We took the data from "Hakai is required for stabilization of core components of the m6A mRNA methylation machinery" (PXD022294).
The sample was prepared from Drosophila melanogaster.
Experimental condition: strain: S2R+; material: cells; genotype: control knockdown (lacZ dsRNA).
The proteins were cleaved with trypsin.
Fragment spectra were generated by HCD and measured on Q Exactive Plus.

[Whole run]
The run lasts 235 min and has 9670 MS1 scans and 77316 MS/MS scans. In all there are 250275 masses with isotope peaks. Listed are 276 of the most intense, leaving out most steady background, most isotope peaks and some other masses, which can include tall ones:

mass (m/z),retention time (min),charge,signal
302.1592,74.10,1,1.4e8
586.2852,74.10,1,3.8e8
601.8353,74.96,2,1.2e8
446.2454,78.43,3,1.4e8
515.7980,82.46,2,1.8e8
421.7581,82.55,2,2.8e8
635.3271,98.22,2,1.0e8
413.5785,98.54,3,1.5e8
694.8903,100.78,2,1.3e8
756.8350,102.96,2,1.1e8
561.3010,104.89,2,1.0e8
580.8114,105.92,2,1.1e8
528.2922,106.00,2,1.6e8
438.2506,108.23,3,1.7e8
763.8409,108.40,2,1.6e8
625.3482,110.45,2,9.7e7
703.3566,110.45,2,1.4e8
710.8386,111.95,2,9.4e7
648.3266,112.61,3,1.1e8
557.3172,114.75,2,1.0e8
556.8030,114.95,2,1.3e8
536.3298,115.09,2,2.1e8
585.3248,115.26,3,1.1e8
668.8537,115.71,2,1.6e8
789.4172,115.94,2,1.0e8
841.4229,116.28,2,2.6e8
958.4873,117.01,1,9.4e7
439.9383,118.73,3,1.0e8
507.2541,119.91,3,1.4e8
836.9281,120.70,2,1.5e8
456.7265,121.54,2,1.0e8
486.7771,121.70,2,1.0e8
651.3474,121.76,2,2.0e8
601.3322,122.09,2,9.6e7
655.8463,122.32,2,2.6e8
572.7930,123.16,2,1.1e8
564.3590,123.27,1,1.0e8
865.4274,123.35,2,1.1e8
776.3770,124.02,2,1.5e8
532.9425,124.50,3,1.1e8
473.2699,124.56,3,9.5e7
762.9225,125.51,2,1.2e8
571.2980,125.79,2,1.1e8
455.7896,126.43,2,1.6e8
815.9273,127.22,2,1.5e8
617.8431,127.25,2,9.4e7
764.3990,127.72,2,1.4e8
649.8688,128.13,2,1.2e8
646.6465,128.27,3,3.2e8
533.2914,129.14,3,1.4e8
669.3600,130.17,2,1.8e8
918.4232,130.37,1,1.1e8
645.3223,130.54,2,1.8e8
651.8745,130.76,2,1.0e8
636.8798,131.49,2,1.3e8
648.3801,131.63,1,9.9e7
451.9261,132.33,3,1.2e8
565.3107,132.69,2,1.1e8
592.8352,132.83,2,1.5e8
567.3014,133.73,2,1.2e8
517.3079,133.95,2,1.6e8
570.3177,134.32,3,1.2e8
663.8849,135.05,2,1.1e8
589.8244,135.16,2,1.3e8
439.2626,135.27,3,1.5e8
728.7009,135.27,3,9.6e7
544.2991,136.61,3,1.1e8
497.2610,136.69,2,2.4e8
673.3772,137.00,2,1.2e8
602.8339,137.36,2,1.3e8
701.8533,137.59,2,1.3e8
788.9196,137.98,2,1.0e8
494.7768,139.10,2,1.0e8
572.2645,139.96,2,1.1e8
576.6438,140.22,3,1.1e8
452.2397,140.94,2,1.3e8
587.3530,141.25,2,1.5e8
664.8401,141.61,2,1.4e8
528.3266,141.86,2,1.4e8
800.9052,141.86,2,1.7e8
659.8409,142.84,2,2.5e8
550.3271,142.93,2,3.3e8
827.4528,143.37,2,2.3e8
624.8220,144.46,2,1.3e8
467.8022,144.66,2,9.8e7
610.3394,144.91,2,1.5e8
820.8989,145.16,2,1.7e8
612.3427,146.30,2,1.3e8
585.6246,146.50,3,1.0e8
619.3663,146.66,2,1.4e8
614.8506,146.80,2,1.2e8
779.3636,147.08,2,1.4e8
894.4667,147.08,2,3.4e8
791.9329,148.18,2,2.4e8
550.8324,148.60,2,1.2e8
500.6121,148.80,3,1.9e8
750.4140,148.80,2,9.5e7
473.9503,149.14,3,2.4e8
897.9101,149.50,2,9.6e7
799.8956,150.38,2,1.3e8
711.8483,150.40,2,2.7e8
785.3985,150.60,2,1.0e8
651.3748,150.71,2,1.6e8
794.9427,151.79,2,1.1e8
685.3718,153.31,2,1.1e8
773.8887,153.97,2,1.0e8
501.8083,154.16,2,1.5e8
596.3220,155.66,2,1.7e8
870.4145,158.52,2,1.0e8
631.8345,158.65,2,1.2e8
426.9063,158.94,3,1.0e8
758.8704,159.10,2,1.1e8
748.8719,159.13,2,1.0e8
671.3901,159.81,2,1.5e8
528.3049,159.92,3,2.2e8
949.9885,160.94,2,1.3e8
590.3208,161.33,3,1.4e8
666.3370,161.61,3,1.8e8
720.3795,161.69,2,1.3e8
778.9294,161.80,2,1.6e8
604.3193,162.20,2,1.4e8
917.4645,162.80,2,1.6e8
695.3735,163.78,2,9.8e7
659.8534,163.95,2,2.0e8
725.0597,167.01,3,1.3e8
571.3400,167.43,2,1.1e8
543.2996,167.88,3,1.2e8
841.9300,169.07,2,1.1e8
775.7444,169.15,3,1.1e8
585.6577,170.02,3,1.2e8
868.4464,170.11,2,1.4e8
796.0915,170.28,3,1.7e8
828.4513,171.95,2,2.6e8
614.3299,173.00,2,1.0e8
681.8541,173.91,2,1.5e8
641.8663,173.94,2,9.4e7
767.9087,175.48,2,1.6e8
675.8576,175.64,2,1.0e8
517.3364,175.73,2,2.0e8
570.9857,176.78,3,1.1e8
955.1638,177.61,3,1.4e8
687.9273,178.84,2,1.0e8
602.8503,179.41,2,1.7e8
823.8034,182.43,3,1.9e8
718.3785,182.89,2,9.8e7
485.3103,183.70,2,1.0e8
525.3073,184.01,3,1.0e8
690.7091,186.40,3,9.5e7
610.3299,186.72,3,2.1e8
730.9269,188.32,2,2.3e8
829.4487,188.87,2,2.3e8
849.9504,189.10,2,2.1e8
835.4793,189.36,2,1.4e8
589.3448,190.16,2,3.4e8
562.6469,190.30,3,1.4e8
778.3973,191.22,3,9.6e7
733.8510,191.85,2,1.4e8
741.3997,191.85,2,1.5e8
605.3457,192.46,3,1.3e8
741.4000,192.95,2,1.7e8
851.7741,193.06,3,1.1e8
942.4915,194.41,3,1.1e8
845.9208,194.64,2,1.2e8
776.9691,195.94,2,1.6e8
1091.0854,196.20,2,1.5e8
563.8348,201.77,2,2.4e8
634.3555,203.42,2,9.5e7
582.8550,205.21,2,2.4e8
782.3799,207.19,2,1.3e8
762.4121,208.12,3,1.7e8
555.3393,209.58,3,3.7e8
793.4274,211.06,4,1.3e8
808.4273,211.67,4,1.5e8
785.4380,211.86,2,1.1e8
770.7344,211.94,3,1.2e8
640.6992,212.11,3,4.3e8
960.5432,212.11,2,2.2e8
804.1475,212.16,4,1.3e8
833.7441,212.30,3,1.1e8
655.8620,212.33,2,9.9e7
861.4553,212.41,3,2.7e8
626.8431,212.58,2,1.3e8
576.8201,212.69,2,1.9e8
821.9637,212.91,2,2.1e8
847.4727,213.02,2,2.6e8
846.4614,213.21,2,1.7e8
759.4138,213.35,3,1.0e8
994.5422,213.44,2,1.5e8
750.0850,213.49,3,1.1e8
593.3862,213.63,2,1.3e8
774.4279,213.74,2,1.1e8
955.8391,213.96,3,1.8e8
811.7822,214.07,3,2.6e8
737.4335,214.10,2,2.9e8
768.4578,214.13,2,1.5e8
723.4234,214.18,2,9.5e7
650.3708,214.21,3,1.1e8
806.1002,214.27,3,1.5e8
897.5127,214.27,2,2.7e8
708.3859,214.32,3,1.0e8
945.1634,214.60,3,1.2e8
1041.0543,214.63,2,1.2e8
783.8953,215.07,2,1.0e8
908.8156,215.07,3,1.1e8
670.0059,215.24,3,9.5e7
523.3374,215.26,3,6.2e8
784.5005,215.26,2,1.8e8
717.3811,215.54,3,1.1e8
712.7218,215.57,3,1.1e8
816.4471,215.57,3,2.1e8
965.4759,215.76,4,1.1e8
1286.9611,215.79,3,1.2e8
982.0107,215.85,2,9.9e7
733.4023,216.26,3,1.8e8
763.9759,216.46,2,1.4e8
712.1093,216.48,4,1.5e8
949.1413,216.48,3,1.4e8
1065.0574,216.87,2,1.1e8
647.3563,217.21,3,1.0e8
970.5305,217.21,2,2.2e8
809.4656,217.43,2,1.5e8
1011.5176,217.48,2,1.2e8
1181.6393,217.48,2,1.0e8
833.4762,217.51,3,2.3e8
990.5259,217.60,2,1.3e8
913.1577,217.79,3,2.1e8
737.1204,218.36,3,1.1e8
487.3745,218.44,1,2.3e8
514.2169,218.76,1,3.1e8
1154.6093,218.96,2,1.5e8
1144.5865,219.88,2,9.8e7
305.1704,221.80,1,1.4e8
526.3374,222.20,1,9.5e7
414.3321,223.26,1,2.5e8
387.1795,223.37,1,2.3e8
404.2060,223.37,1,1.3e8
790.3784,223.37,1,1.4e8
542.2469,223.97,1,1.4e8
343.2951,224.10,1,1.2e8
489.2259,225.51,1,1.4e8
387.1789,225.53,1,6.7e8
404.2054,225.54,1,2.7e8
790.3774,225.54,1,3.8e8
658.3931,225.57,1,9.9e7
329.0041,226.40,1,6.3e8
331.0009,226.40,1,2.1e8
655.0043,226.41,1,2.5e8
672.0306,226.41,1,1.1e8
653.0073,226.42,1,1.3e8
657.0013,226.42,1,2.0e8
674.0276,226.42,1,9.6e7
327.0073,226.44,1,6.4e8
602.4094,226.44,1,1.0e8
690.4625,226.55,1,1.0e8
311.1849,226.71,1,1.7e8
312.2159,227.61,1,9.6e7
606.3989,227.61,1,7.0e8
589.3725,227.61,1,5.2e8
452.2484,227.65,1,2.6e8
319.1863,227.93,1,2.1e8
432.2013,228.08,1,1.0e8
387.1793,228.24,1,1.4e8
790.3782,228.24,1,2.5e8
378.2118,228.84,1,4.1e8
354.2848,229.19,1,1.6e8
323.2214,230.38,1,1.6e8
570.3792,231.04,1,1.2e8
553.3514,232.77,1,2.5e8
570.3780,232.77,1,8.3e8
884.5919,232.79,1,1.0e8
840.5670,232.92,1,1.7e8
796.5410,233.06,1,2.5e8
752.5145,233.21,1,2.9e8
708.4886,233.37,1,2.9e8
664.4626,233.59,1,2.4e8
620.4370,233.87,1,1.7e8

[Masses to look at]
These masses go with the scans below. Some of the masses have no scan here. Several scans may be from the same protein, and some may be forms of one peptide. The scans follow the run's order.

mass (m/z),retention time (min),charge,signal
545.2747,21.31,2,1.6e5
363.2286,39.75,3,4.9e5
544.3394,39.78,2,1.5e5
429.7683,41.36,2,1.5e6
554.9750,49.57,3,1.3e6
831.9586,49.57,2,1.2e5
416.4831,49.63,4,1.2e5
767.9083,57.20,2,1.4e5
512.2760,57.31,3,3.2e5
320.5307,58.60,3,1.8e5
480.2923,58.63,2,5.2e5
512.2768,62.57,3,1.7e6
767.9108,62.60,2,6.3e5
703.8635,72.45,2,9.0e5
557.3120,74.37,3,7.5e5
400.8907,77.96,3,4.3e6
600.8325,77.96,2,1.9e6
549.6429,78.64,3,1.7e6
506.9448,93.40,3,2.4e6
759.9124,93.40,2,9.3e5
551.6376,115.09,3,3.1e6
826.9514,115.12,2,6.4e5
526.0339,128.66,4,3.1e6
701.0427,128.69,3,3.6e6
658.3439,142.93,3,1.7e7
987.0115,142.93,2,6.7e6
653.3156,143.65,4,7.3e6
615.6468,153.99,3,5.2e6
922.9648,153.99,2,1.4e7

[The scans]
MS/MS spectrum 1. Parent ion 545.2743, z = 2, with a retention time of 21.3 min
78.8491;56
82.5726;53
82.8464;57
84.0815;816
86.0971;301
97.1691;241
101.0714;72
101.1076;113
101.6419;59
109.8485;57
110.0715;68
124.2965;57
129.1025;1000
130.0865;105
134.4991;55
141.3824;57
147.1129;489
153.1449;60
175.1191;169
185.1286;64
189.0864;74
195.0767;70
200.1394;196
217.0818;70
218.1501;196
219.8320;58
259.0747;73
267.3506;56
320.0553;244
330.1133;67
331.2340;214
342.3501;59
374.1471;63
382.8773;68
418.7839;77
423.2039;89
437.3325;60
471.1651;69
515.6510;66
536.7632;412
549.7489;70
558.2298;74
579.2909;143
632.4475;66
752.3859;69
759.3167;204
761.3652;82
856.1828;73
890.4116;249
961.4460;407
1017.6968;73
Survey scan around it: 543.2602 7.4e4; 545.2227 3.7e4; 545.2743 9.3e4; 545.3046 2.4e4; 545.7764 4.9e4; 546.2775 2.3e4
Proposed sequence: KAEEDADLAK
Probability correct: 99%
Source protein: Myosin heavy chain, non-muscle (zip, Q99323)
Fragment annotation: {"K-NH3 immonium": 84.0815, "L/I immonium": 86.0971, "a1": 101.1076, "y1-H2O": 129.1025, "y1-NH3": 130.0865, "y1": 147.1129, "b2": 200.1394, "y2": 218.1501, "y3": 331.2340, "parent-NH3 2+": 536.7632, "b7": 759.3167, "y7": 761.3652, "y8": 890.4116, "y9": 961.4460}

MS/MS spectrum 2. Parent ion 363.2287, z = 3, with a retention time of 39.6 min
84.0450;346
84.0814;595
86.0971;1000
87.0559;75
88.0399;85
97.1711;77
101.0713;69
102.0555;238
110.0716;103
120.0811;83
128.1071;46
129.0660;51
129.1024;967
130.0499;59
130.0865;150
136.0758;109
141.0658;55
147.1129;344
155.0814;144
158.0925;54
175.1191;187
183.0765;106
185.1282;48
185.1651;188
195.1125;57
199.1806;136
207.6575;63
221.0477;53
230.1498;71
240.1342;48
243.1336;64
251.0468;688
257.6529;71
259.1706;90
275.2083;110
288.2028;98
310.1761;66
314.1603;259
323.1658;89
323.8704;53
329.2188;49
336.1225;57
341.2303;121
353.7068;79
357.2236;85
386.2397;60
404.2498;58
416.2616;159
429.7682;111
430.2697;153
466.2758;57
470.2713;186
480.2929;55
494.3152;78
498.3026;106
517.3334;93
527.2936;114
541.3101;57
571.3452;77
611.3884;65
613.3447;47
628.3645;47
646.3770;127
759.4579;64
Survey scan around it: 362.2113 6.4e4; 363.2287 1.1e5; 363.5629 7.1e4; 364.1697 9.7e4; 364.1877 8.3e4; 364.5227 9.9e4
Proposed sequence: TKVLELEKK
Probability correct: 99%
Source protein: Myosin heavy chain, non-muscle (zip, Q99323)
Fragment annotation: {"E-H2O immonium": 84.0450, "K-NH3 immonium": 84.0814, "L/I immonium": 86.0971, "E immonium": 102.0555, "y1-H2O": 129.1024, "y1-NH3": 130.0865, "y1": 147.1129, "b2": 230.1498, "y4 2+": 259.1706, "y2": 275.2083, "b3": 329.2188, "parent-H2O 3+": 357.2236, "y3-H2O": 386.2397, "y3": 404.2498, "y7 2+": 429.7682, "y4": 517.3334, "b5": 571.3452, "y5-H2O": 628.3645, "y5": 646.3770, "y6": 759.4579}

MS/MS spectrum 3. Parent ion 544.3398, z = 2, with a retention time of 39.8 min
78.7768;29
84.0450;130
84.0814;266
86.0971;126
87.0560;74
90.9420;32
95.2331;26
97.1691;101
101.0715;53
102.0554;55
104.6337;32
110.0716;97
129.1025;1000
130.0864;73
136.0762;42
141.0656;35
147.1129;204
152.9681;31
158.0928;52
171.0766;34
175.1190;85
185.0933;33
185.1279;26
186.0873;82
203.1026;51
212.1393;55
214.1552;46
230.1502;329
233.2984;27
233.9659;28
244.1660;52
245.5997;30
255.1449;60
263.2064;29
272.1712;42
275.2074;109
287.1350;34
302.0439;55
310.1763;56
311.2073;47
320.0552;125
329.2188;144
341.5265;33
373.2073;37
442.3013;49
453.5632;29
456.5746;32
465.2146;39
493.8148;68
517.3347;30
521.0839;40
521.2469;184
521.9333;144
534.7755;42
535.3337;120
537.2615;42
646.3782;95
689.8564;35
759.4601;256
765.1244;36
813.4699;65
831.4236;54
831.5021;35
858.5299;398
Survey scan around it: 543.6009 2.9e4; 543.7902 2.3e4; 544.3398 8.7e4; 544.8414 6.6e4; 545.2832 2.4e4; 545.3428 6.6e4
The same neutral mass as scan 2, at another charge and at about the same time. Shared peaks include that scan's b2, b3, y1, y2, y4, y5 and y6.
Proposed sequence: TKVLELEKK
Probability correct: 99%
Source protein: Myosin heavy chain, non-muscle (zip, Q99323)
Fragment annotation: {"E-H2O immonium": 84.0450, "K-NH3 immonium": 84.0814, "L/I immonium": 86.0971, "E immonium": 102.0554, "y1-H2O": 129.1025, "y1-NH3": 130.0864, "y1": 147.1129, "b2-H2O": 212.1393, "b2": 230.1502, "y2": 275.2074, "b3-H2O": 311.2073, "b3": 329.2188, "b4": 442.3013, "y8 2+": 493.8148, "y4": 517.3347, "parent-H2O 2+": 535.3337, "y5": 646.3782, "y6": 759.4601, "b7": 813.4699, "y7": 858.5299}

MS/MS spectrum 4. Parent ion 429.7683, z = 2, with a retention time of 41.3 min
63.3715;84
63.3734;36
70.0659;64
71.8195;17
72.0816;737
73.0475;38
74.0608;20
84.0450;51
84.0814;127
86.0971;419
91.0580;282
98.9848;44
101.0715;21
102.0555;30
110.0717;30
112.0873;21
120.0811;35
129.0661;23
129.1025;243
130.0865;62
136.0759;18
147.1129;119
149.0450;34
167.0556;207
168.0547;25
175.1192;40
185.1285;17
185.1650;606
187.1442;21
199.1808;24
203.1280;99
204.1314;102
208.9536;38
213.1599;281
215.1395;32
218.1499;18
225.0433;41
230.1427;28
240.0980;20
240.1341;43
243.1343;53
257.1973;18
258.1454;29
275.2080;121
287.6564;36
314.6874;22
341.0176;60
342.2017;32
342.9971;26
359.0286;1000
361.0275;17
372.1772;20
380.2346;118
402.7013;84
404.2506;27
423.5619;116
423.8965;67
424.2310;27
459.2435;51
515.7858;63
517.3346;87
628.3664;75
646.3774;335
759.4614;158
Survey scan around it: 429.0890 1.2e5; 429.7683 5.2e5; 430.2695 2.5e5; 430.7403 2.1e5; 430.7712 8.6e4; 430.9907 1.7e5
Against scan 2, this peptide measures about 229.14 Da lighter. Shared peaks include scan 2's y1, y2, y3, y4, y5 and y6. Shifted by that mass: that scan's b5 to 342.2017 (b3 here).
Proposed sequence: VLELEKK
Probability correct: 99%
Source protein: Myosin heavy chain, non-muscle (zip, Q99323)
Fragment annotation: {"V immonium": 72.0816, "E-H2O immonium": 84.0450, "K-NH3 immonium": 84.0814, "L/I immonium": 86.0971, "E immonium": 102.0555, "y1-H2O": 129.1025, "y1-NH3": 130.0865, "y1": 147.1129, "a2": 185.1650, "b2": 213.1599, "int LE-CO": 215.1395, "int EK-H2O": 240.1341, "int LE": 243.1343, "y2-H2O": 257.1973, "int EK": 258.1454, "y2": 275.2080, "y5-H2O 2+": 314.6874, "b3": 342.2017, "int ELE": 372.1772, "y6 2+": 380.2346, "y3": 404.2506, "y4": 517.3346, "y5-H2O": 628.3664, "y5": 646.3774, "y6": 759.4614}

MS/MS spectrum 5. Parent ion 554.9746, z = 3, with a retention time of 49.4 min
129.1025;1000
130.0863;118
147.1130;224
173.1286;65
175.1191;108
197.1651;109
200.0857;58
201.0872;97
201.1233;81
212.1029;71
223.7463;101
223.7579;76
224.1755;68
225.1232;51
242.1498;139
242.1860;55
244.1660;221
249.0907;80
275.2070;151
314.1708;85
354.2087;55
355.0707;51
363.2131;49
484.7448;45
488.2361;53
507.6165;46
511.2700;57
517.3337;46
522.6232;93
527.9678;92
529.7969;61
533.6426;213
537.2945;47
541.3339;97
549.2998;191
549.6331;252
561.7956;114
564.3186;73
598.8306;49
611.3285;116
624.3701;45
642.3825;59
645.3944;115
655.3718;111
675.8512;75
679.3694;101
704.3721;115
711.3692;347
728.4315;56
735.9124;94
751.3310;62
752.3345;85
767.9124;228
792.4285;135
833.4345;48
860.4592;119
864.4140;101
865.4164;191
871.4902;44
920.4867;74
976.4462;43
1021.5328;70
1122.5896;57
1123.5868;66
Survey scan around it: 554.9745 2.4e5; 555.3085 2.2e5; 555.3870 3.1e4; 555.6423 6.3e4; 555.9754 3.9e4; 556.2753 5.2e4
Proposed sequence: KLAEVTTQM[Oxidation]QEIKK
Probability correct: 99%
Source protein: Myosin heavy chain, non-muscle (zip, Q99323)
Fragment annotation: {"y1-H2O": 129.1025, "y1-NH3": 130.0863, "y1": 147.1130, "b2-H2O": 224.1755, "b2": 242.1860, "y2": 275.2070, "int LAE": 314.1708, "b7-H2O 2+": 363.2131, "y8 2+": 511.2700, "y4": 517.3337, "y9-CH4SO 2+": 529.7969, "parent-CH4SO 3+": 533.6426, "b5": 541.3339, "parent-NH3 3+": 549.2998, "parent-NH3 3+ M+1": 549.6331, "y9 2+": 561.7956, "y10 2+": 611.3285, "b6-H2O": 624.3701, "b6": 642.3825, "y5": 645.3944, "y11 2+": 675.8512, "y12-CH4SO 2+": 679.3694, "y12 2+": 711.3692, "y6-CH4SO": 728.4315, "y13-CH4SO 2+": 735.9124, "y13 2+": 767.9124, "y6": 792.4285, "b8": 871.4902, "y7": 920.4867, "y8": 1021.5328, "y9": 1122.5896, "y9 M+1": 1123.5868}

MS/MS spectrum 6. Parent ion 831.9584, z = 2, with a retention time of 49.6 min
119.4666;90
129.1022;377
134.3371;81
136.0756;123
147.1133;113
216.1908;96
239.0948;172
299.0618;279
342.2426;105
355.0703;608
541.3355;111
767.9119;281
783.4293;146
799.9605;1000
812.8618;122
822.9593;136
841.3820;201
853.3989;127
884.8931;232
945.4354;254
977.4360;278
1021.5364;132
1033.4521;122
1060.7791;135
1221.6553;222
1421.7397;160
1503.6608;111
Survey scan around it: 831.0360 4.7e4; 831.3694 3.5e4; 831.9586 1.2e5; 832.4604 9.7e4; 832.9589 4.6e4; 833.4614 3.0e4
Same neutral mass as scan 5, at another charge and at about the same time. Shared peaks include that scan's b5, y1, y8 and y13 2+.
Proposed sequence: KLAEVTTQM[Oxidation]QEIKK
Probability correct: 90%
Source protein: Myosin heavy chain, non-muscle (zip, Q99323)
Fragment annotation: {"y1-H2O": 129.1022, "y1": 147.1133, "b5": 541.3355, "y13 2+": 767.9119, "parent-CH4SO 2+": 799.9605, "parent-H2O 2+": 822.9593, "y8": 1021.5364, "y10": 1221.6553, "y12": 1421.7397}

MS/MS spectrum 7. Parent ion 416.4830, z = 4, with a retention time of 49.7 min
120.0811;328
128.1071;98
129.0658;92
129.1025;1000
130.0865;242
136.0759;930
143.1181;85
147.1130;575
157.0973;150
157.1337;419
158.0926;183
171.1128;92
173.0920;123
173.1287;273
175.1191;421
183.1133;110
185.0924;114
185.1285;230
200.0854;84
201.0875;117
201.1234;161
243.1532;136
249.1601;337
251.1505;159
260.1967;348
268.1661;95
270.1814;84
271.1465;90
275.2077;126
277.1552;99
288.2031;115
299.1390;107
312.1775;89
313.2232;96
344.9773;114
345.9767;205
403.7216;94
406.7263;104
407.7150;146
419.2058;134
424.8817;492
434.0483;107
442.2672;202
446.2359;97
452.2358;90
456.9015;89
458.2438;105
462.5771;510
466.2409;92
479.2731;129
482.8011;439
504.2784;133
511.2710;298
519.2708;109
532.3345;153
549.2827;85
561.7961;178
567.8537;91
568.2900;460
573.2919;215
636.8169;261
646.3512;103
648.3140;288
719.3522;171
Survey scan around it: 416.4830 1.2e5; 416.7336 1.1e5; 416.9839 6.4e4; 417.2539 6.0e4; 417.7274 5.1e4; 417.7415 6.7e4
Same neutral mass as scan 5, at another charge and at about the same time. The peaks in common include that scan's y1, y2, y8 2+ and y9 2+.
Proposed sequence: KLAEVTTQM[Oxidation]QEIKK
Probability correct: 90%
Source protein: Myosin heavy chain, non-muscle (zip, Q99323)
Fragment annotation: {"y1-H2O": 129.1025, "y1-NH3": 130.0865, "y1": 147.1130, "y2": 275.2077, "b3": 313.2232, "b4": 442.2672, "y7-NH3 2+": 452.2358, "y8-CH4SO 2+": 479.2731, "y8 2+": 511.2710, "y9 2+": 561.7961}

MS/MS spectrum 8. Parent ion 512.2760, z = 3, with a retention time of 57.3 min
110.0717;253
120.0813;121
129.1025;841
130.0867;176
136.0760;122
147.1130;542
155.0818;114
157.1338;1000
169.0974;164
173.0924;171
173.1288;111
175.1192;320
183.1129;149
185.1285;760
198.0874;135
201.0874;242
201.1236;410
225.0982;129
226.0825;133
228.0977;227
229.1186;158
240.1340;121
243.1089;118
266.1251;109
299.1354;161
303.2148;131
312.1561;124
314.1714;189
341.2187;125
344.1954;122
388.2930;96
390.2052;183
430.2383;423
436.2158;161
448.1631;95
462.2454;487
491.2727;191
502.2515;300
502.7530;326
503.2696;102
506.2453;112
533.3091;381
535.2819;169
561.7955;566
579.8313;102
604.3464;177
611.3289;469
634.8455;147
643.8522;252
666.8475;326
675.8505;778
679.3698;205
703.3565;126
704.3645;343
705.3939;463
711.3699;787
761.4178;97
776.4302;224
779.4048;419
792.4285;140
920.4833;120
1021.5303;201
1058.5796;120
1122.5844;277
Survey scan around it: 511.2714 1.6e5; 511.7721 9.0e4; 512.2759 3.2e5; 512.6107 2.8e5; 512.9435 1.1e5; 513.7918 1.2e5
Relative to scan 5, the neutral mass is about 128.10 Da lighter. Shared peaks include that scan's y6, y7, y8, y9, y9 2+, y10 2+, y11 2+ and y12 2+.
Proposed sequence: LAEVTTQM[Oxidation]QEIKK
Probability correct: 99%
Source protein: Myosin heavy chain, non-muscle (zip, Q99323)
Fragment annotation: {"y1-H2O": 129.1025, "y1-NH3": 130.0867, "y1": 147.1130, "a2": 157.1338, "int AE-CO": 173.0924, "int VT-CO": 173.1288, "int VT-H2O": 183.1129, "b2": 185.1285, "int AE": 201.0874, "int VT": 201.1236, "int EV": 229.1186, "b3": 314.1714, "y3": 388.2930, "y8-NH3 2+": 502.7530, "y9 2+": 561.7955, "y10 2+": 611.3289, "y11-CH4SO 2+": 643.8522, "y11-H2O 2+": 666.8475, "y11 2+": 675.8505, "y12-CH4SO 2+": 679.3698, "y12 2+": 711.3699, "y6": 792.4285, "y7": 920.4833, "y8": 1021.5303, "y9-CH4SO": 1058.5796, "y9": 1122.5844}

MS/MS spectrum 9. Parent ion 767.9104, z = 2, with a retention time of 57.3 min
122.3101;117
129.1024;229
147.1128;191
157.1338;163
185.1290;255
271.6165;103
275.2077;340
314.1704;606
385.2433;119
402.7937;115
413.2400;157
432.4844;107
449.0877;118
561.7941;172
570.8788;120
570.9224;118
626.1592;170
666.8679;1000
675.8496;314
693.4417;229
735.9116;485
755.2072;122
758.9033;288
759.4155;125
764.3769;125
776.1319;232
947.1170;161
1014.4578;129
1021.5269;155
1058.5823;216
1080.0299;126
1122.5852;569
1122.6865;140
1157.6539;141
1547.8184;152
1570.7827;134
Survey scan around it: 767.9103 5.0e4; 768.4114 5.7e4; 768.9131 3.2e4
The same neutral mass as scan 8, in a different charge state and at about the same time. The peaks in common include that scan's b2, b3, y1, y8, y9, y9 2+ and y11 2+.
Proposed sequence: LAEVTTQM[Oxidation]QEIKK
Probability correct: 99%
Source protein: Myosin heavy chain, non-muscle (zip, Q99323)
Fragment annotation: {"y1-H2O": 129.1024, "y1": 147.1128, "a2": 157.1338, "b2": 185.1290, "y2": 275.2077, "b3": 314.1704, "a4": 385.2433, "b4": 413.2400, "y9 2+": 561.7941, "y11 2+": 675.8496, "parent-CH4SO 2+": 735.9116, "parent-H2O 2+": 758.9033, "y8": 1021.5269, "y9-CH4SO": 1058.5823, "y9": 1122.5852, "y10-CH4SO": 1157.6539}

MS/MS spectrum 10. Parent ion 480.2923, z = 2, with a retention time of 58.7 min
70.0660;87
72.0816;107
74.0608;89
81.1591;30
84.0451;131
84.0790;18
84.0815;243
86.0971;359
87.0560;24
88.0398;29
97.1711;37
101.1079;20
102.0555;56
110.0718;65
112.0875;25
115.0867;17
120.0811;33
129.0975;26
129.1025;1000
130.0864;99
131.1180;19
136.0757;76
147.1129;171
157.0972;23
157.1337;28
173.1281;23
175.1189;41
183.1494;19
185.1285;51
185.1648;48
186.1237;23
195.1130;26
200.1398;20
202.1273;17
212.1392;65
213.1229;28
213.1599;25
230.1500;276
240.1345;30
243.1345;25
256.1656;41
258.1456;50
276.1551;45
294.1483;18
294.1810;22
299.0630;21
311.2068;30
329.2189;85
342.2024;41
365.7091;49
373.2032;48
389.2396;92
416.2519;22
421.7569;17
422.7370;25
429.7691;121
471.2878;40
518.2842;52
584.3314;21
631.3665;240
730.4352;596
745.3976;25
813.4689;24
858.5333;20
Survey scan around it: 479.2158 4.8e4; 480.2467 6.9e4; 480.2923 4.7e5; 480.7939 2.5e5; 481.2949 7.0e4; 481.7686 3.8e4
Relative to scan 2, the neutral mass is about 128.09 Da lighter. Shared peaks include scan 2's b2, b3 and y1. Moved by the same mass: scan 2's y3 to 276.1551 (y2 here), y4 to 389.2396 (y3 here), y5 to 518.2842 (y4 here), y6 to 631.3665 (y5 here).
Proposed sequence: TKVLELEK
Probability correct: 99%
Source protein: Myosin heavy chain, non-muscle (zip, Q99323)
Fragment annotation: {"V immonium": 72.0816, "a1": 74.0608, "E-H2O immonium": 84.0451, "K-NH3 immonium": 84.0815, "L/I immonium": 86.0971, "K immonium": 101.1079, "E immonium": 102.0555, "y1-H2O": 129.1025, "y1-NH3": 130.0864, "y1": 147.1129, "int VL-CO": 185.1648, "b2-H2O": 212.1392, "b2-NH3": 213.1229, "int VL": 213.1599, "b2": 230.1500, "int LE": 243.1345, "y2-H2O": 258.1456, "y2": 276.1551, "b3-H2O": 311.2068, "b3": 329.2189, "int VLE": 342.2024, "y3": 389.2396, "y7 2+": 429.7691, "parent-H2O 2+": 471.2878, "y4": 518.2842, "y5": 631.3665, "y6": 730.4352, "b7": 813.4689, "y7": 858.5333}

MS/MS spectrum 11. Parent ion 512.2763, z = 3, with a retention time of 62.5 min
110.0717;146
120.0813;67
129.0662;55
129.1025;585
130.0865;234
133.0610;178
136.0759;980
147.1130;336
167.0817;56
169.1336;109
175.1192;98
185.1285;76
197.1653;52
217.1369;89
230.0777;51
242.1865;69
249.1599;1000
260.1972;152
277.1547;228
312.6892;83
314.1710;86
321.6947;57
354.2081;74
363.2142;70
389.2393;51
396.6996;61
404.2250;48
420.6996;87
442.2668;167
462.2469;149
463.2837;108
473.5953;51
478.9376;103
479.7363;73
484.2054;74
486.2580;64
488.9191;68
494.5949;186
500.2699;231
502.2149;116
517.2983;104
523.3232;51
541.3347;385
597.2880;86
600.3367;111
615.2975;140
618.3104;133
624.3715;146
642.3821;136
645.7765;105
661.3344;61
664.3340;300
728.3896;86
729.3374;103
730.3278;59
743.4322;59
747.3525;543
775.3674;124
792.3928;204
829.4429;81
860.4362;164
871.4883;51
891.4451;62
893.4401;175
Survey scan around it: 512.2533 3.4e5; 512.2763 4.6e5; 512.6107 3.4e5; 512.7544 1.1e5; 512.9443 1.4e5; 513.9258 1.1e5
Relative to scan 5, this peptide measures about 128.09 Da lighter. The peaks in common include that scan's b2, b5, b6, b8 and y1. Shifted by that mass: that scan's y4 to 389.2393 (y3 here), y5 to 517.2983 (y4 here), y6 to 664.3340 (y5 here), y7 to 792.3928 (y6 here), y8 to 893.4401 (y7 here).
Proposed sequence: KLAEVTTQM[Oxidation]QEIK
Probability correct: 99%
Source protein: Myosin heavy chain, non-muscle (zip, Q99323)
Fragment annotation: {"y1-H2O": 129.1025, "y1-NH3": 130.0865, "y1": 147.1130, "b2": 242.1865, "y2": 260.1972, "b6-H2O 2+": 312.6892, "int LAE": 314.1710, "b6 2+": 321.6947, "b7-H2O 2+": 363.2142, "y3": 389.2393, "y6 2+": 396.6996, "b4": 442.2668, "y4-NH3": 500.2699, "y4": 517.2983, "b5-H2O": 523.3232, "b5": 541.3347, "y5-CH4SO": 600.3367, "b6-H2O": 624.3715, "b6": 642.3821, "y5": 664.3340, "y6-CH4SO": 728.3896, "b7": 743.4322, "y6-NH3": 775.3674, "y6": 792.3928, "y7-CH4SO": 829.4429, "b8": 871.4883, "y7": 893.4401}
Looks chimeric with: YLEDKELN/2 at m/z 512.25, with y1 133.0610, b2 277.1547, y5 618.3104, y6 747.3525, y7 860.4362, b7 891.4451

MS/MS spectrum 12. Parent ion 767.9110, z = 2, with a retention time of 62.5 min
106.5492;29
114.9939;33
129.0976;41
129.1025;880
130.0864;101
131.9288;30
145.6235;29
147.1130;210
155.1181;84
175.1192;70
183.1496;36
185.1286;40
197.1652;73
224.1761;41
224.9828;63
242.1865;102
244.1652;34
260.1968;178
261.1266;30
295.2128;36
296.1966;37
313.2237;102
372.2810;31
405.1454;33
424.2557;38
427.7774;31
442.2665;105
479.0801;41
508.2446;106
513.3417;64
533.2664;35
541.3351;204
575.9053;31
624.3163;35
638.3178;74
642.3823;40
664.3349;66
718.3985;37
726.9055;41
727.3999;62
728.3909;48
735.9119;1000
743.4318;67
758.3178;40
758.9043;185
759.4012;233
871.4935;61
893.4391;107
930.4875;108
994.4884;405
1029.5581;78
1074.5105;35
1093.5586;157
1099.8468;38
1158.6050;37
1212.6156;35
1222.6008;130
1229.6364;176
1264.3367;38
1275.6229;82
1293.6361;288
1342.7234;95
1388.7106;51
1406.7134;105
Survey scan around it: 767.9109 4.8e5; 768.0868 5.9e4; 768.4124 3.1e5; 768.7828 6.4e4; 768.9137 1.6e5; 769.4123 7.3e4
Same neutral mass as scan 11, in a different charge state and at about the same time. The peaks in common include scan 11's b5, b6, b7, b8, y1, y2, y5 and y7.
Proposed sequence: KLAEVTTQM[Oxidation]QEIK
Probability correct: 99%
Source protein: Myosin heavy chain, non-muscle (zip, Q99323)
Fragment annotation: {"y1-H2O": 129.1025, "y1-NH3": 130.0864, "y1": 147.1130, "int LA": 185.1286, "b2-H2O": 224.1761, "b2": 242.1865, "y2": 260.1968, "b3-H2O": 295.2128, "b3-NH3": 296.1966, "b3": 313.2237, "int M[Oxidation]QE": 405.1454, "b4-H2O": 424.2557, "b4": 442.2665, "a5": 513.3417, "b5": 541.3351, "b11 2+": 638.3178, "b6": 642.3823, "y5": 664.3349, "y6-CH4SO": 728.3909, "parent-CH4SO 2+": 735.9119, "b7": 743.4318, "parent-H2O 2+": 758.9043, "parent-NH3 2+": 759.4012, "b8": 871.4935, "y7": 893.4391, "y8-CH4SO": 930.4875, "y8": 994.4884, "y9-CH4SO": 1029.5581, "y9": 1093.5586, "y10-CH4SO": 1158.6050, "y10": 1222.6008, "y11-CH4SO": 1229.6364, "b11": 1275.6229, "y11": 1293.6361, "y12-CH4SO": 1342.7234, "b12": 1388.7106, "y12": 1406.7134}

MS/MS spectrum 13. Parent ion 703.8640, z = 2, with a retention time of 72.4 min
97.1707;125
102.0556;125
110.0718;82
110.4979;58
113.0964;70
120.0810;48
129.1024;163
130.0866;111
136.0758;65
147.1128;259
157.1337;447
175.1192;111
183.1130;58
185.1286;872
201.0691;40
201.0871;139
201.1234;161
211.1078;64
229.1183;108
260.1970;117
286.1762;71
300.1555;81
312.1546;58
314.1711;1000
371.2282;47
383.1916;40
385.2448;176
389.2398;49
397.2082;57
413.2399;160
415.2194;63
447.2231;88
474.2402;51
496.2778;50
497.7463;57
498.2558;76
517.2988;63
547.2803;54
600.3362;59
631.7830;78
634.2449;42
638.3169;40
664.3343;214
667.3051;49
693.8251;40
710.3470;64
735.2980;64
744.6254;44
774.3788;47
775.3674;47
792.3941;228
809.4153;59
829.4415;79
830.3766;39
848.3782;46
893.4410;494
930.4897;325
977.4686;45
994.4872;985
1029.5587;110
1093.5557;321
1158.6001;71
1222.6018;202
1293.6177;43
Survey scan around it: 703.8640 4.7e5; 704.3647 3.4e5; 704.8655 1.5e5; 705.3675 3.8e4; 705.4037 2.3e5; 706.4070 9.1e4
Relative to scan 8, the neutral mass is about 128.09 Da lighter. Recurring here: that scan's b2, b3 and y1. Moved by the same mass: that scan's y3 to 260.1970 (y2 here), y6 to 664.3343 (y5 here), y7 to 792.3941 (y6 here), y8 to 893.4410 (y7 here), y9 to 994.4872 (y8 here).
Proposed sequence: LAEVTTQM[Oxidation]QEIK
Probability correct: 99%
Source protein: Myosin heavy chain, non-muscle (zip, Q99323)
Fragment annotation: {"E immonium": 102.0556, "y1-H2O": 129.1024, "y1-NH3": 130.0866, "y1": 147.1128, "a2": 157.1337, "int VT-H2O": 183.1130, "b2": 185.1286, "int AE": 201.0871, "int VT": 201.1234, "int EV-H2O": 211.1078, "int EV": 229.1183, "y2": 260.1970, "a3": 286.1762, "int AEV": 300.1555, "b3": 314.1711, "y3-H2O": 371.2282, "a4": 385.2448, "y3": 389.2398, "b4": 413.2399, "y7 2+": 447.2231, "b5-H2O": 496.2778, "y8 2+": 497.7463, "y4": 517.2988, "y9 2+": 547.2803, "y5-CH4SO": 600.3362, "y11-H2O 2+": 638.3169, "y5": 664.3343, "y6-H2O": 774.3788, "y6-NH3": 775.3674, "y6": 792.3941, "y7-CH4SO": 829.4415, "y7": 893.4410, "y8-CH4SO": 930.4897, "y8-NH3": 977.4686, "y8": 994.4872, "y9-CH4SO": 1029.5587, "y9": 1093.5557, "y10-CH4SO": 1158.6001, "y10": 1222.6018}

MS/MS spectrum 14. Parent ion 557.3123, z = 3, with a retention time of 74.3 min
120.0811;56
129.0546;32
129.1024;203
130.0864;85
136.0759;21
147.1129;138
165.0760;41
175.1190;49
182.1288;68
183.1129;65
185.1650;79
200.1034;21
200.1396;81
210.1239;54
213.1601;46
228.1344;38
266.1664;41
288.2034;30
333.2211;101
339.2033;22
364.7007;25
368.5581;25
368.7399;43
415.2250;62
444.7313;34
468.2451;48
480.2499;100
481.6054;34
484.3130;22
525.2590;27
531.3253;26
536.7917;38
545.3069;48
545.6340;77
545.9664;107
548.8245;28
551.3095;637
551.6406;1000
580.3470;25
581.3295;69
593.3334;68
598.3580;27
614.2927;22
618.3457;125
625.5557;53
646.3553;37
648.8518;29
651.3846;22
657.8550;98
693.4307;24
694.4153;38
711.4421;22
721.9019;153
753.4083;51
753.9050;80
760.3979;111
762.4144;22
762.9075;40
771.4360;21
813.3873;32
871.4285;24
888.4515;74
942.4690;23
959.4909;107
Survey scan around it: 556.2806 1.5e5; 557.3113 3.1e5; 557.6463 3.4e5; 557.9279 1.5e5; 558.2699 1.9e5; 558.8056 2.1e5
Proposed sequence: QVKELIAQNDRLDK
Probability correct: 99%
Source protein: Myosin heavy chain, non-muscle (zip, Q99323)
Fragment annotation: {"y1-H2O": 129.1024, "y1-NH3": 130.0864, "y1": 147.1129, "int AQ": 200.1034, "a2": 200.1396, "b2-H2O": 210.1239, "b2": 228.1344, "y4 2+": 266.1664, "b3-NH3": 339.2033, "y7 2+": 444.7313, "b4-NH3": 468.2451, "y8 2+": 480.2499, "y12 3+": 481.6054, "int KELI": 484.3130, "y4": 531.3253, "y9 2+": 536.7917, "parent-H2O 3+": 551.3095, "parent-NH3 3+": 551.6406, "b5-H2O": 580.3470, "b5-NH3": 581.3295, "y10 2+": 593.3334, "b5": 598.3580, "y5": 646.3553, "y11-H2O 2+": 648.8518, "y11 2+": 657.8550, "b6-H2O": 693.4307, "b6-NH3": 694.4153, "b6": 711.4421, "y12 2+": 721.9019, "b13-H2O 2+": 753.4083, "b13-NH3 2+": 753.9050, "y6": 760.3979, "b13 2+": 762.4144, "y13 2+": 771.4360, "y7-NH3": 871.4285, "y7": 888.4515, "y8-NH3": 942.4690, "y8": 959.4909}

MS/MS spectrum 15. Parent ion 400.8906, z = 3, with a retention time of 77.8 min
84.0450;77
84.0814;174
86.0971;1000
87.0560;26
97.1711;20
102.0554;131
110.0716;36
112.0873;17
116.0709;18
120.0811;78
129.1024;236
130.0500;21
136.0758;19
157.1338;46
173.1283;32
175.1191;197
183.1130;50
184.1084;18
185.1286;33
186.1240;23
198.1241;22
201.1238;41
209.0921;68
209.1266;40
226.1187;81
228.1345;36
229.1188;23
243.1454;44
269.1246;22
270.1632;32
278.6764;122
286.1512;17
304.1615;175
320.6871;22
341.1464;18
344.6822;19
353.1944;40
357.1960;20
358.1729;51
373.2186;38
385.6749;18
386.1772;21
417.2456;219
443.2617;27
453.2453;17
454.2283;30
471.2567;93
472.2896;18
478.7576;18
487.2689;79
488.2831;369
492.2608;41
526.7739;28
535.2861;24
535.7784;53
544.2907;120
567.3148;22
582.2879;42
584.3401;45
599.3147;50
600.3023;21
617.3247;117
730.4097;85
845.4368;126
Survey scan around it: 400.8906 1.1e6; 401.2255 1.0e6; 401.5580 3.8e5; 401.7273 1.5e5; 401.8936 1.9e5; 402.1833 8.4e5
Proposed sequence: LNKDIEALER
Probability correct: 99%
Source protein: Myosin heavy chain, non-muscle (zip, Q99323)
Fragment annotation: {"E-H2O immonium": 84.0450, "K-NH3 immonium": 84.0814, "L/I immonium": 86.0971, "N immonium": 87.0560, "E immonium": 102.0554, "R-NH3 immonium": 112.0873, "int AL-CO": 157.1338, "y1": 175.1191, "int AL": 185.1286, "int DI-CO": 201.1238, "y3 2+": 209.1266, "b2": 228.1345, "int DI": 229.1188, "int NK": 243.1454, "y2-H2O": 286.1512, "y2": 304.1615, "b6 2+": 357.1960, "int NKD": 358.1729, "y3": 417.2456, "a4": 443.2617, "b4-H2O": 453.2453, "b4-NH3": 454.2283, "b4": 471.2567, "y8-NH3 2+": 478.7576, "y8 2+": 487.2689, "y4": 488.2831, "y9-H2O 2+": 535.2861, "y9-NH3 2+": 535.7784, "y9 2+": 544.2907, "b5-NH3": 567.3148, "b5": 584.3401, "y5-H2O": 599.3147, "y5-NH3": 600.3023, "y5": 617.3247, "y6": 730.4097, "y7": 845.4368}

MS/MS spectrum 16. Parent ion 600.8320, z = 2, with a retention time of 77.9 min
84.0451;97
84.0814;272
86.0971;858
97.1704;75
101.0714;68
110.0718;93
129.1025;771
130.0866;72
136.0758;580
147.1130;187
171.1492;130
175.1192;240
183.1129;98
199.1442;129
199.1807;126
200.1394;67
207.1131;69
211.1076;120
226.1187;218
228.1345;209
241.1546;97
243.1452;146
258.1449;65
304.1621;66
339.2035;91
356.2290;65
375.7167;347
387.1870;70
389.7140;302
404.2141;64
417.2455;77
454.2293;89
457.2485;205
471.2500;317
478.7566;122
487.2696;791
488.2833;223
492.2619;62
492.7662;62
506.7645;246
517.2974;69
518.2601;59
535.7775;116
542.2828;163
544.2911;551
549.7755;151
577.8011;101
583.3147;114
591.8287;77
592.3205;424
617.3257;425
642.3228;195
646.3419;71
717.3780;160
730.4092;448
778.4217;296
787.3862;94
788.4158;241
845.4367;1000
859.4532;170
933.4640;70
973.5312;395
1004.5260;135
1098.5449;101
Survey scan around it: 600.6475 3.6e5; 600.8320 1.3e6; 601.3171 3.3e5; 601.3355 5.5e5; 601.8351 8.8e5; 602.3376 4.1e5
The same neutral mass as scan 15, in a different charge state and at about the same time. Shared peaks include scan 15's y2, y3, y4, y5, y6, y7, y8 2+ and y9 2+.
Proposed sequence: LNKDIEALER
Probability correct: 99%
Source protein: Myosin heavy chain, non-muscle (zip, Q99323)
Fragment annotation: {"E-H2O immonium": 84.0451, "K-NH3 immonium": 84.0814, "L/I immonium": 86.0971, "y1": 175.1192, "a2": 200.1394, "b2-NH3": 211.1076, "b2": 228.1345, "int NK": 243.1452, "y2": 304.1621, "b3-NH3": 339.2035, "b3": 356.2290, "y3": 417.2455, "b4-NH3": 454.2293, "y8-NH3 2+": 478.7566, "y8 2+": 487.2696, "y4": 488.2833, "y9-NH3 2+": 535.7775, "y9 2+": 544.2911, "parent-H2O 2+": 591.8287, "parent-NH3 2+": 592.3205, "y5": 617.3257, "y6": 730.4092, "y7": 845.4367, "y8": 973.5312}
Looks chimeric with: LLEREHYAAAEIQEK/3 at m/z 600.65, with y1 147.1130, y3 404.2141, y4 517.2974, y5 646.3419, y6 717.3780, b6 778.4217, y7 788.4158, y8 859.4532

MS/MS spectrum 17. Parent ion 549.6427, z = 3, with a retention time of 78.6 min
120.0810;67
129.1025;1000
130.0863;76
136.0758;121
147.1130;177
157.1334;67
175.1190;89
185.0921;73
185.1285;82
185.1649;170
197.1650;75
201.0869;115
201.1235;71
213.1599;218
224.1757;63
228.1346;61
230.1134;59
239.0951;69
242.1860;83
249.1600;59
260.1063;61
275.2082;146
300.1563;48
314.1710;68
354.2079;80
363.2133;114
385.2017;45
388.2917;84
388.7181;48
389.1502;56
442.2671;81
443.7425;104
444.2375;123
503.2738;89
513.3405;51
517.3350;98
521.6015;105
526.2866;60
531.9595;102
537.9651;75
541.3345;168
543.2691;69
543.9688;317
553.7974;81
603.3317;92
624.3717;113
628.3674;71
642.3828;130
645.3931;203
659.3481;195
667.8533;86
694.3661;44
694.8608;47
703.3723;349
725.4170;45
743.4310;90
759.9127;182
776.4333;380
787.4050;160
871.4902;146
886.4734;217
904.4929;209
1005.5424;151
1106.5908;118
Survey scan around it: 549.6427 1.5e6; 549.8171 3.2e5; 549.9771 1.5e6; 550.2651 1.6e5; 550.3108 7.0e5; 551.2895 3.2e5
Against scan 5, this peptide measures about 16.00 Da lighter. Recurring here: scan 5's b2, b5, b6, b8, y1, y2, y4 and y5. Moved by the same mass, divided by the ion's charge: scan 5's y6 to 776.4333, y7 to 904.4929, y8 to 1005.5424, y8 2+ to 503.2738, y9 to 1106.5908.
Proposed sequence: KLAEVTTQMQEIKK
Probability correct: 99%
Source protein: Myosin heavy chain, non-muscle (zip, Q99323)
Fragment annotation: {"y1-H2O": 129.1025, "y1-NH3": 130.0863, "y1": 147.1130, "int LA-CO": 157.1334, "int LA": 185.1285, "int AE": 201.0869, "int VT": 201.1235, "b2-H2O": 224.1757, "int TQ": 230.1134, "b2": 242.1860, "int QM": 260.1063, "y2": 275.2082, "int AEV": 300.1563, "int LAE": 314.1710, "b7-H2O 2+": 363.2133, "y3": 388.2917, "y6 2+": 388.7181, "int MQE": 389.1502, "b4": 442.2671, "y7-H2O 2+": 443.7425, "y7-NH3 2+": 444.2375, "y8 2+": 503.2738, "a5": 513.3405, "y4": 517.3350, "b5": 541.3345, "parent-NH3 3+": 543.9688, "y9 2+": 553.7974, "y10 2+": 603.3317, "b6-H2O": 624.3717, "y5-NH3": 628.3674, "b6": 642.3828, "y5": 645.3931, "y11 2+": 667.8533, "y12-H2O 2+": 694.3661, "y12-NH3 2+": 694.8608, "y12 2+": 703.3723, "b7-H2O": 725.4170, "b7": 743.4310, "y13 2+": 759.9127, "y6": 776.4333, "b8": 871.4902, "y7": 904.4929, "y8": 1005.5424, "y9": 1106.5908}

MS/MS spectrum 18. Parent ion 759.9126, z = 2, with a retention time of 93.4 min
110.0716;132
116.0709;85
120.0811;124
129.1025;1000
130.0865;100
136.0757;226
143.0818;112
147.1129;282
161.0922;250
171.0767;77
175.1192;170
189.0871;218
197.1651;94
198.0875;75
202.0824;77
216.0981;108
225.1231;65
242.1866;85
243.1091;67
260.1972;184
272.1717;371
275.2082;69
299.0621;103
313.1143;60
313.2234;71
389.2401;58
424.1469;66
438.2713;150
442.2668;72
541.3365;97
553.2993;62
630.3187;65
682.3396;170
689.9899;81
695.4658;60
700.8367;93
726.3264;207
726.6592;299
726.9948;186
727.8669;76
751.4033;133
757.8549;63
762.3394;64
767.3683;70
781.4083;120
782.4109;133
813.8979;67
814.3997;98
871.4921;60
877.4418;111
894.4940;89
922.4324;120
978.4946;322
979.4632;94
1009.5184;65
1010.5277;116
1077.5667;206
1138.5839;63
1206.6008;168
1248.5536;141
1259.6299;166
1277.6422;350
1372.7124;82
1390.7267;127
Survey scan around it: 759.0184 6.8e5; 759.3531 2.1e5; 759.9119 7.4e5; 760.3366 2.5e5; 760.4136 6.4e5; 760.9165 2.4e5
Relative to scan 11, the neutral mass is about 16.00 Da lighter. Recurring here: scan 11's b2, b4, b5, b8, y1, y2 and y3. Shifted by that mass: scan 11's y7 to 877.4418.
Proposed sequence: KLAEVTTQMQEIK
Probability correct: 99%
Source protein: Myosin heavy chain, non-muscle (zip, Q99323)
Fragment annotation: {"y1-H2O": 129.1025, "y1-NH3": 130.0865, "y1": 147.1129, "b2": 242.1866, "y2": 260.1972, "b3": 313.2234, "y3": 389.2401, "b4": 442.2668, "b5": 541.3365, "b11 2+": 630.3187, "parent-NH3 2+": 751.4033, "b8": 871.4921, "y7": 877.4418, "y8": 978.4946, "y9": 1077.5667, "y10": 1206.6008, "b11": 1259.6299, "y11": 1277.6422, "b12": 1372.7124, "y12": 1390.7267}

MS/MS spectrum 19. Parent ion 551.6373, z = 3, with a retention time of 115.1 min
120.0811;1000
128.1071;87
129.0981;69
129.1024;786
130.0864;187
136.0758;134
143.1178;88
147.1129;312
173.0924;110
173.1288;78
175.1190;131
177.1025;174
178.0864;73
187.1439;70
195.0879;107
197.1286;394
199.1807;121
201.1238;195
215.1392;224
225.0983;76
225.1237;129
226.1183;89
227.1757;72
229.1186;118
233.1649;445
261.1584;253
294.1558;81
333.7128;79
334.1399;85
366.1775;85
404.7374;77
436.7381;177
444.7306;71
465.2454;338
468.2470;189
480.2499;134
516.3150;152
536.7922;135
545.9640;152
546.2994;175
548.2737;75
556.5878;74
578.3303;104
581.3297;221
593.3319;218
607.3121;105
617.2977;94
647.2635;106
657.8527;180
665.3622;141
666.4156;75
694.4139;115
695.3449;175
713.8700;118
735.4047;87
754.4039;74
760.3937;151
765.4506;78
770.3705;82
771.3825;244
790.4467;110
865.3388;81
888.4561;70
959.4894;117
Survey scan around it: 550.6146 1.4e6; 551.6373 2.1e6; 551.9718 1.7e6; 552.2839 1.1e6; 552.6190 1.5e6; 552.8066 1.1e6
Compared with scan 14, this peptide measures about 17.03 Da lighter. Recurring here: scan 14's y6, y7, y7 2+, y8, y8 2+, y9 2+, y10 2+ and y11 2+. Moved by the same mass: scan 14's b5 to 581.3297, b6 to 694.4139.
Proposed sequence: [Gln->pyro-Glu]-QVKELIAQNDRLDK
Probability correct: 99%
Source protein: Myosin heavy chain, non-muscle (zip, Q99323)
Fragment annotation: {"y1-H2O": 129.1024, "y1-NH3": 130.0864, "y1": 147.1129, "y7 2+": 444.7306, "b4": 468.2470, "y8 2+": 480.2499, "y9 2+": 536.7922, "parent-NH3 3+": 545.9640, "parent-NH3 3+ M+1": 546.2994, "b5": 581.3297, "y10 2+": 593.3319, "y11 2+": 657.8527, "a6": 666.4156, "b6": 694.4139, "y6": 760.3937, "b7": 765.4506, "y7": 888.4561, "y8": 959.4894}

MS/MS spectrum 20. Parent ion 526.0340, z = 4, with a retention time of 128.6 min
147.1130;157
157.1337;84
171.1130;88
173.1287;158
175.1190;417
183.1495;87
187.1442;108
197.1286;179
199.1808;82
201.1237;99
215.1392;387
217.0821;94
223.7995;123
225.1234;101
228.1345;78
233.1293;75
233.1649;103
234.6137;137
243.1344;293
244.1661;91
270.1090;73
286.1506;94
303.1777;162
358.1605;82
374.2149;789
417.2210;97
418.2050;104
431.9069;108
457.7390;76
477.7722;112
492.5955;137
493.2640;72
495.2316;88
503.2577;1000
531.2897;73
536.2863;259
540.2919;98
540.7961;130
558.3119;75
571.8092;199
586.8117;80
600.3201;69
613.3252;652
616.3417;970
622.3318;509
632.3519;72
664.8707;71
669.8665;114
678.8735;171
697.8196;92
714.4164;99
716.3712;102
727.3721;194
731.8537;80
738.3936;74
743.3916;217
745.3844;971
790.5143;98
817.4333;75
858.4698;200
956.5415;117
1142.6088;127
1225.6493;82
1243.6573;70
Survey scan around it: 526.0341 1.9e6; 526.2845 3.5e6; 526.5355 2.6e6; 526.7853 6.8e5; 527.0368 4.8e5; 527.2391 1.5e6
Proposed sequence: KKIQSELEDATIELEAQR
Probability correct: 99%
Source protein: Myosin heavy chain, non-muscle (zip, Q99323)
Fragment annotation: {"y1": 175.1190, "int TI-CO": 187.1442, "int TI-H2O": 197.1286, "int TI": 215.1392, "int SE": 217.0821, "int EL-H2O": 225.1234, "int EL": 243.1344, "y2-NH3": 286.1506, "y2": 303.1777, "int LED": 358.1605, "y3": 374.2149, "y4": 503.2577, "b9 2+": 536.2863, "b10 2+": 571.8092, "b16 3+": 600.3201, "b11-H2O 2+": 613.3252, "y5": 616.3417, "b11 2+": 622.3318, "b12-H2O 2+": 669.8665, "b12 2+": 678.8735, "b6": 714.4164, "y6-H2O": 727.3721, "b13 2+": 743.3916, "y6": 745.3844, "y7": 858.4698, "b8": 956.5415, "b10": 1142.6088, "b11-H2O": 1225.6493, "b11": 1243.6573}

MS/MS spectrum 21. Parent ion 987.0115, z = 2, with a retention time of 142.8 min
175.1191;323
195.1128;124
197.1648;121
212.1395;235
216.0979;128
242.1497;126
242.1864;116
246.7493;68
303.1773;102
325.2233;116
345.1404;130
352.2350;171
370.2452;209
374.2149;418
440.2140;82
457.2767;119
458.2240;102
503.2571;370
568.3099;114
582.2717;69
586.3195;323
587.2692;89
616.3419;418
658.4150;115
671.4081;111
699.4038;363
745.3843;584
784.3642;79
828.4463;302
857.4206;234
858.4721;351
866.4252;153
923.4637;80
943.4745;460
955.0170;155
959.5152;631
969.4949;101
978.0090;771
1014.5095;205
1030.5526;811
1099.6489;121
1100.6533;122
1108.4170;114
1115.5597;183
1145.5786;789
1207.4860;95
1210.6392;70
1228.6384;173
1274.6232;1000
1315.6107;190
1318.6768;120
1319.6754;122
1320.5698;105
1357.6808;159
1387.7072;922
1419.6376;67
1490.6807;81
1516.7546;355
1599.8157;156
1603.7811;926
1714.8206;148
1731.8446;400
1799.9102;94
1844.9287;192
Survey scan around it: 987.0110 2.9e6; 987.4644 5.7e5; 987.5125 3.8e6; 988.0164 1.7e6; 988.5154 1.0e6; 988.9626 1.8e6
Compared with scan 20, the neutral mass is about 128.10 Da lighter. Shared peaks include that scan's y1, y2, y3, y4, y5, y6 and y7. Shifted by that mass: that scan's b6 to 586.3195 (b5 here), b8 to 828.4463 (b7 here), b10 to 1014.5095 (b9 here), b11 to 1115.5597 (b10 here).
Proposed sequence: KIQSELEDATIELEAQR
Probability correct: 99%
Source protein: Myosin heavy chain, non-muscle (zip, Q99323)
Fragment annotation: {"y1": 175.1191, "int QS": 216.0979, "int IQ": 242.1497, "b2": 242.1864, "y2": 303.1773, "int QSE": 345.1404, "b3-H2O": 352.2350, "b3": 370.2452, "y3": 374.2149, "b4": 457.2767, "int IQSE": 458.2240, "y4": 503.2571, "b5-H2O": 568.3099, "b5": 586.3195, "y5": 616.3419, "a6": 671.4081, "b6": 699.4038, "y6": 745.3843, "b7": 828.4463, "y15-H2O 2+": 857.4206, "y7": 858.4721, "y15 2+": 866.4252, "b8": 943.4745, "y8": 959.5152, "parent-H2O 2+": 978.0090, "b9": 1014.5095, "y9": 1030.5526, "b10": 1115.5597, "y10": 1145.5786, "b11-H2O": 1210.6392, "b11": 1228.6384, "y11": 1274.6232, "b12": 1357.6808, "y12": 1387.7072, "y13": 1516.7546, "b14": 1599.8157, "y14": 1603.7811, "y15-NH3": 1714.8206, "y15": 1731.8446, "y16": 1844.9287}

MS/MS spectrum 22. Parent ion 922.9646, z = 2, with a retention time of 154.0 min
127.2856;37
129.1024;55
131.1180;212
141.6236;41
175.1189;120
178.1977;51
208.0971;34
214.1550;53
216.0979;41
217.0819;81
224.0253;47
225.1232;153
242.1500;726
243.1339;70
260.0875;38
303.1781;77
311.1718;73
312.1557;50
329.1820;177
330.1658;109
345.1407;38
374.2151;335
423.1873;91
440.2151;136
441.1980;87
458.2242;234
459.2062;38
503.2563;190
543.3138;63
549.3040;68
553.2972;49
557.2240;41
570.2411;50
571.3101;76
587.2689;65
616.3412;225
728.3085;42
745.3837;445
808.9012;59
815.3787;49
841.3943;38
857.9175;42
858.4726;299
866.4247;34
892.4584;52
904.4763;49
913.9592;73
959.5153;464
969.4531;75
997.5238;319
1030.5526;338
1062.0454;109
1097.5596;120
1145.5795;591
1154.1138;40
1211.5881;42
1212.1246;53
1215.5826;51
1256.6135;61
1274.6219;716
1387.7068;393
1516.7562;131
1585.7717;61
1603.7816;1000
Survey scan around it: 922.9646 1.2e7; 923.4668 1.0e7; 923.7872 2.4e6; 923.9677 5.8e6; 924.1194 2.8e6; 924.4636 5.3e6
Relative to scan 21, this peptide measures about 128.09 Da lighter. Recurring here: that scan's y8, y9, y10, y11, y12, y13, y14 and y15 2+. Moved by the same mass: scan 21's b3 to 242.1500 (b2 here), b4 to 329.1820 (b3 here), b5 to 458.2242 (b4 here), b6 to 571.3101 (b5 here), b8 to 815.3787 (b7 here).
Proposed sequence: IQSELEDATIELEAQR
Probability correct: 99%
Source protein: Myosin heavy chain, non-muscle (zip, Q99323)
Fragment annotation: {"y1": 175.1189, "a2": 214.1550, "int QS": 216.0979, "int SE": 217.0819, "b2-NH3": 225.1232, "b2": 242.1500, "int EL": 243.1339, "y2": 303.1781, "b3-H2O": 311.1718, "b3-NH3": 312.1557, "b3": 329.1820, "int SEL": 330.1658, "int QSE": 345.1407, "y3": 374.2151, "b4-H2O": 440.2151, "b4-NH3": 441.1980, "b4": 458.2242, "int SELE": 459.2062, "y4": 503.2563, "a5": 543.3138, "b5-H2O": 553.2972, "b5": 571.3101, "y5": 616.3412, "y6": 745.3837, "b7": 815.3787, "y15-NH3 2+": 857.9175, "y7": 858.4726, "y15 2+": 866.4247, "parent-H2O 2+": 913.9592, "y8": 959.5153, "b9-H2O": 969.4531, "y9": 1030.5526, "y10": 1145.5795, "b11-H2O": 1211.5881, "y11-H2O": 1256.6135, "y11": 1274.6219, "y12": 1387.7068, "y13": 1516.7562, "y14-H2O": 1585.7717, "y14": 1603.7816}

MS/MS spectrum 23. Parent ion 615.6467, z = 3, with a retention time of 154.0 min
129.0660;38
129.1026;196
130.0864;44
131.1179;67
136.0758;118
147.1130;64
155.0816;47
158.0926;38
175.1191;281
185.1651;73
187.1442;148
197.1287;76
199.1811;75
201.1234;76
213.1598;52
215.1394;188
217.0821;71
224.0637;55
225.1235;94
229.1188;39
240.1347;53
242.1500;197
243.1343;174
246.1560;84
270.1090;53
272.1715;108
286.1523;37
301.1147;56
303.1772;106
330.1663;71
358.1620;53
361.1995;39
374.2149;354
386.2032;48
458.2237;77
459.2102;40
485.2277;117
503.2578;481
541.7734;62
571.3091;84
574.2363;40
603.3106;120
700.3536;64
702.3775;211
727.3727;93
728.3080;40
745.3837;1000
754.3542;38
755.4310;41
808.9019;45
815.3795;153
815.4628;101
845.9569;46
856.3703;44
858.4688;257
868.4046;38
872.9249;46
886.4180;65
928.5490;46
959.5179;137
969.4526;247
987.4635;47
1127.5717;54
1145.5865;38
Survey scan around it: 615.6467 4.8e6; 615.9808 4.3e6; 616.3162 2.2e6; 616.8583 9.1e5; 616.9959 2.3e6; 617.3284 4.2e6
The same neutral mass as scan 22, at another charge and at about the same time. The peaks in common include that scan's y1, y2, y3, y4, y6, y7, y8 and y10.
Proposed sequence: IQSELEDATIELEAQR
Probability correct: 99%
Source protein: Myosin heavy chain, non-muscle (zip, Q99323)
Fragment annotation: {"y1-NH3": 158.0926, "y1": 175.1191, "int TI-CO": 187.1442, "int TI-H2O": 197.1287, "int TI": 215.1394, "int SE": 217.0821, "b2-NH3": 225.1235, "b2": 242.1500, "int EL": 243.1343, "y2-NH3": 286.1523, "y2": 303.1772, "int SEL": 330.1663, "int LED": 358.1620, "y3": 374.2149, "b4": 458.2237, "int SELE": 459.2102, "y4": 503.2578, "b5": 571.3091, "b6": 700.3536, "y6-H2O": 727.3727, "y6": 745.3837, "b7": 815.3795, "y7": 858.4688, "b8-H2O": 868.4046, "b8": 886.4180, "y8": 959.5179, "b9-H2O": 969.4526, "b9": 987.4635, "y10-H2O": 1127.5717, "y10": 1145.5865}

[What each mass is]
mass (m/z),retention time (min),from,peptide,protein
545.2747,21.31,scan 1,KAEEDADLAK,zip
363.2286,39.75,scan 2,TKVLELEKK,zip
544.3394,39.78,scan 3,TKVLELEKK,zip
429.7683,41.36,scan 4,VLELEKK,zip
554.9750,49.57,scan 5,KLAEVTTQM[Oxidation]QEIKK,zip
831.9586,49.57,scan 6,KLAEVTTQM[Oxidation]QEIKK,zip
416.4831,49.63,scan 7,KLAEVTTQM[Oxidation]QEIKK,zip
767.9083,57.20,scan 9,LAEVTTQM[Oxidation]QEIKK,zip
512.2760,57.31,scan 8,LAEVTTQM[Oxidation]QEIKK,zip
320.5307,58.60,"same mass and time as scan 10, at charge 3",TKVLELEK,zip
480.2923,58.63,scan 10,TKVLELEK,zip
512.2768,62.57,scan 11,KLAEVTTQM[Oxidation]QEIK,zip
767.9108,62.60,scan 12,KLAEVTTQM[Oxidation]QEIK,zip
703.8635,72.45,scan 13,LAEVTTQM[Oxidation]QEIK,zip
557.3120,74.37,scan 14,QVKELIAQNDRLDK,zip
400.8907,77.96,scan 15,LNKDIEALER,zip
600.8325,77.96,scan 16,LNKDIEALER,zip
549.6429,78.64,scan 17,KLAEVTTQMQEIKK,zip
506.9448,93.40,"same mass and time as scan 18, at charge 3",KLAEVTTQMQEIK,zip
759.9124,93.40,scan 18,KLAEVTTQMQEIK,zip
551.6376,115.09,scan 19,[Gln->pyro-Glu]-QVKELIAQNDRLDK,zip
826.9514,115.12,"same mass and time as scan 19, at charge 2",[Gln->pyro-Glu]-QVKELIAQNDRLDK,zip
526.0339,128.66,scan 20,KKIQSELEDATIELEAQR,zip
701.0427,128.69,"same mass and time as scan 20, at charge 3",KKIQSELEDATIELEAQR,zip
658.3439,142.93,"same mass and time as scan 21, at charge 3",KIQSELEDATIELEAQR,zip
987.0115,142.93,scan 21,KIQSELEDATIELEAQR,zip
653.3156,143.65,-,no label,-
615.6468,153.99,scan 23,IQSELEDATIELEAQR,zip
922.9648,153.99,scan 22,IQSELEDATIELEAQR,zip

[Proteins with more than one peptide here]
- Scans 1, 2, 3, 4, 5, 6, 7, 8, 9, 10, 11, 12, 13, 14, 15, 16, 17, 18, 19, 20, 21, 22 and 23: 13 peptides of Myosin heavy chain, non-muscle (zip, Q99323). These scans cover residues 1449-1472, 1481-1504 and 1507-1533 of its 2057 residues.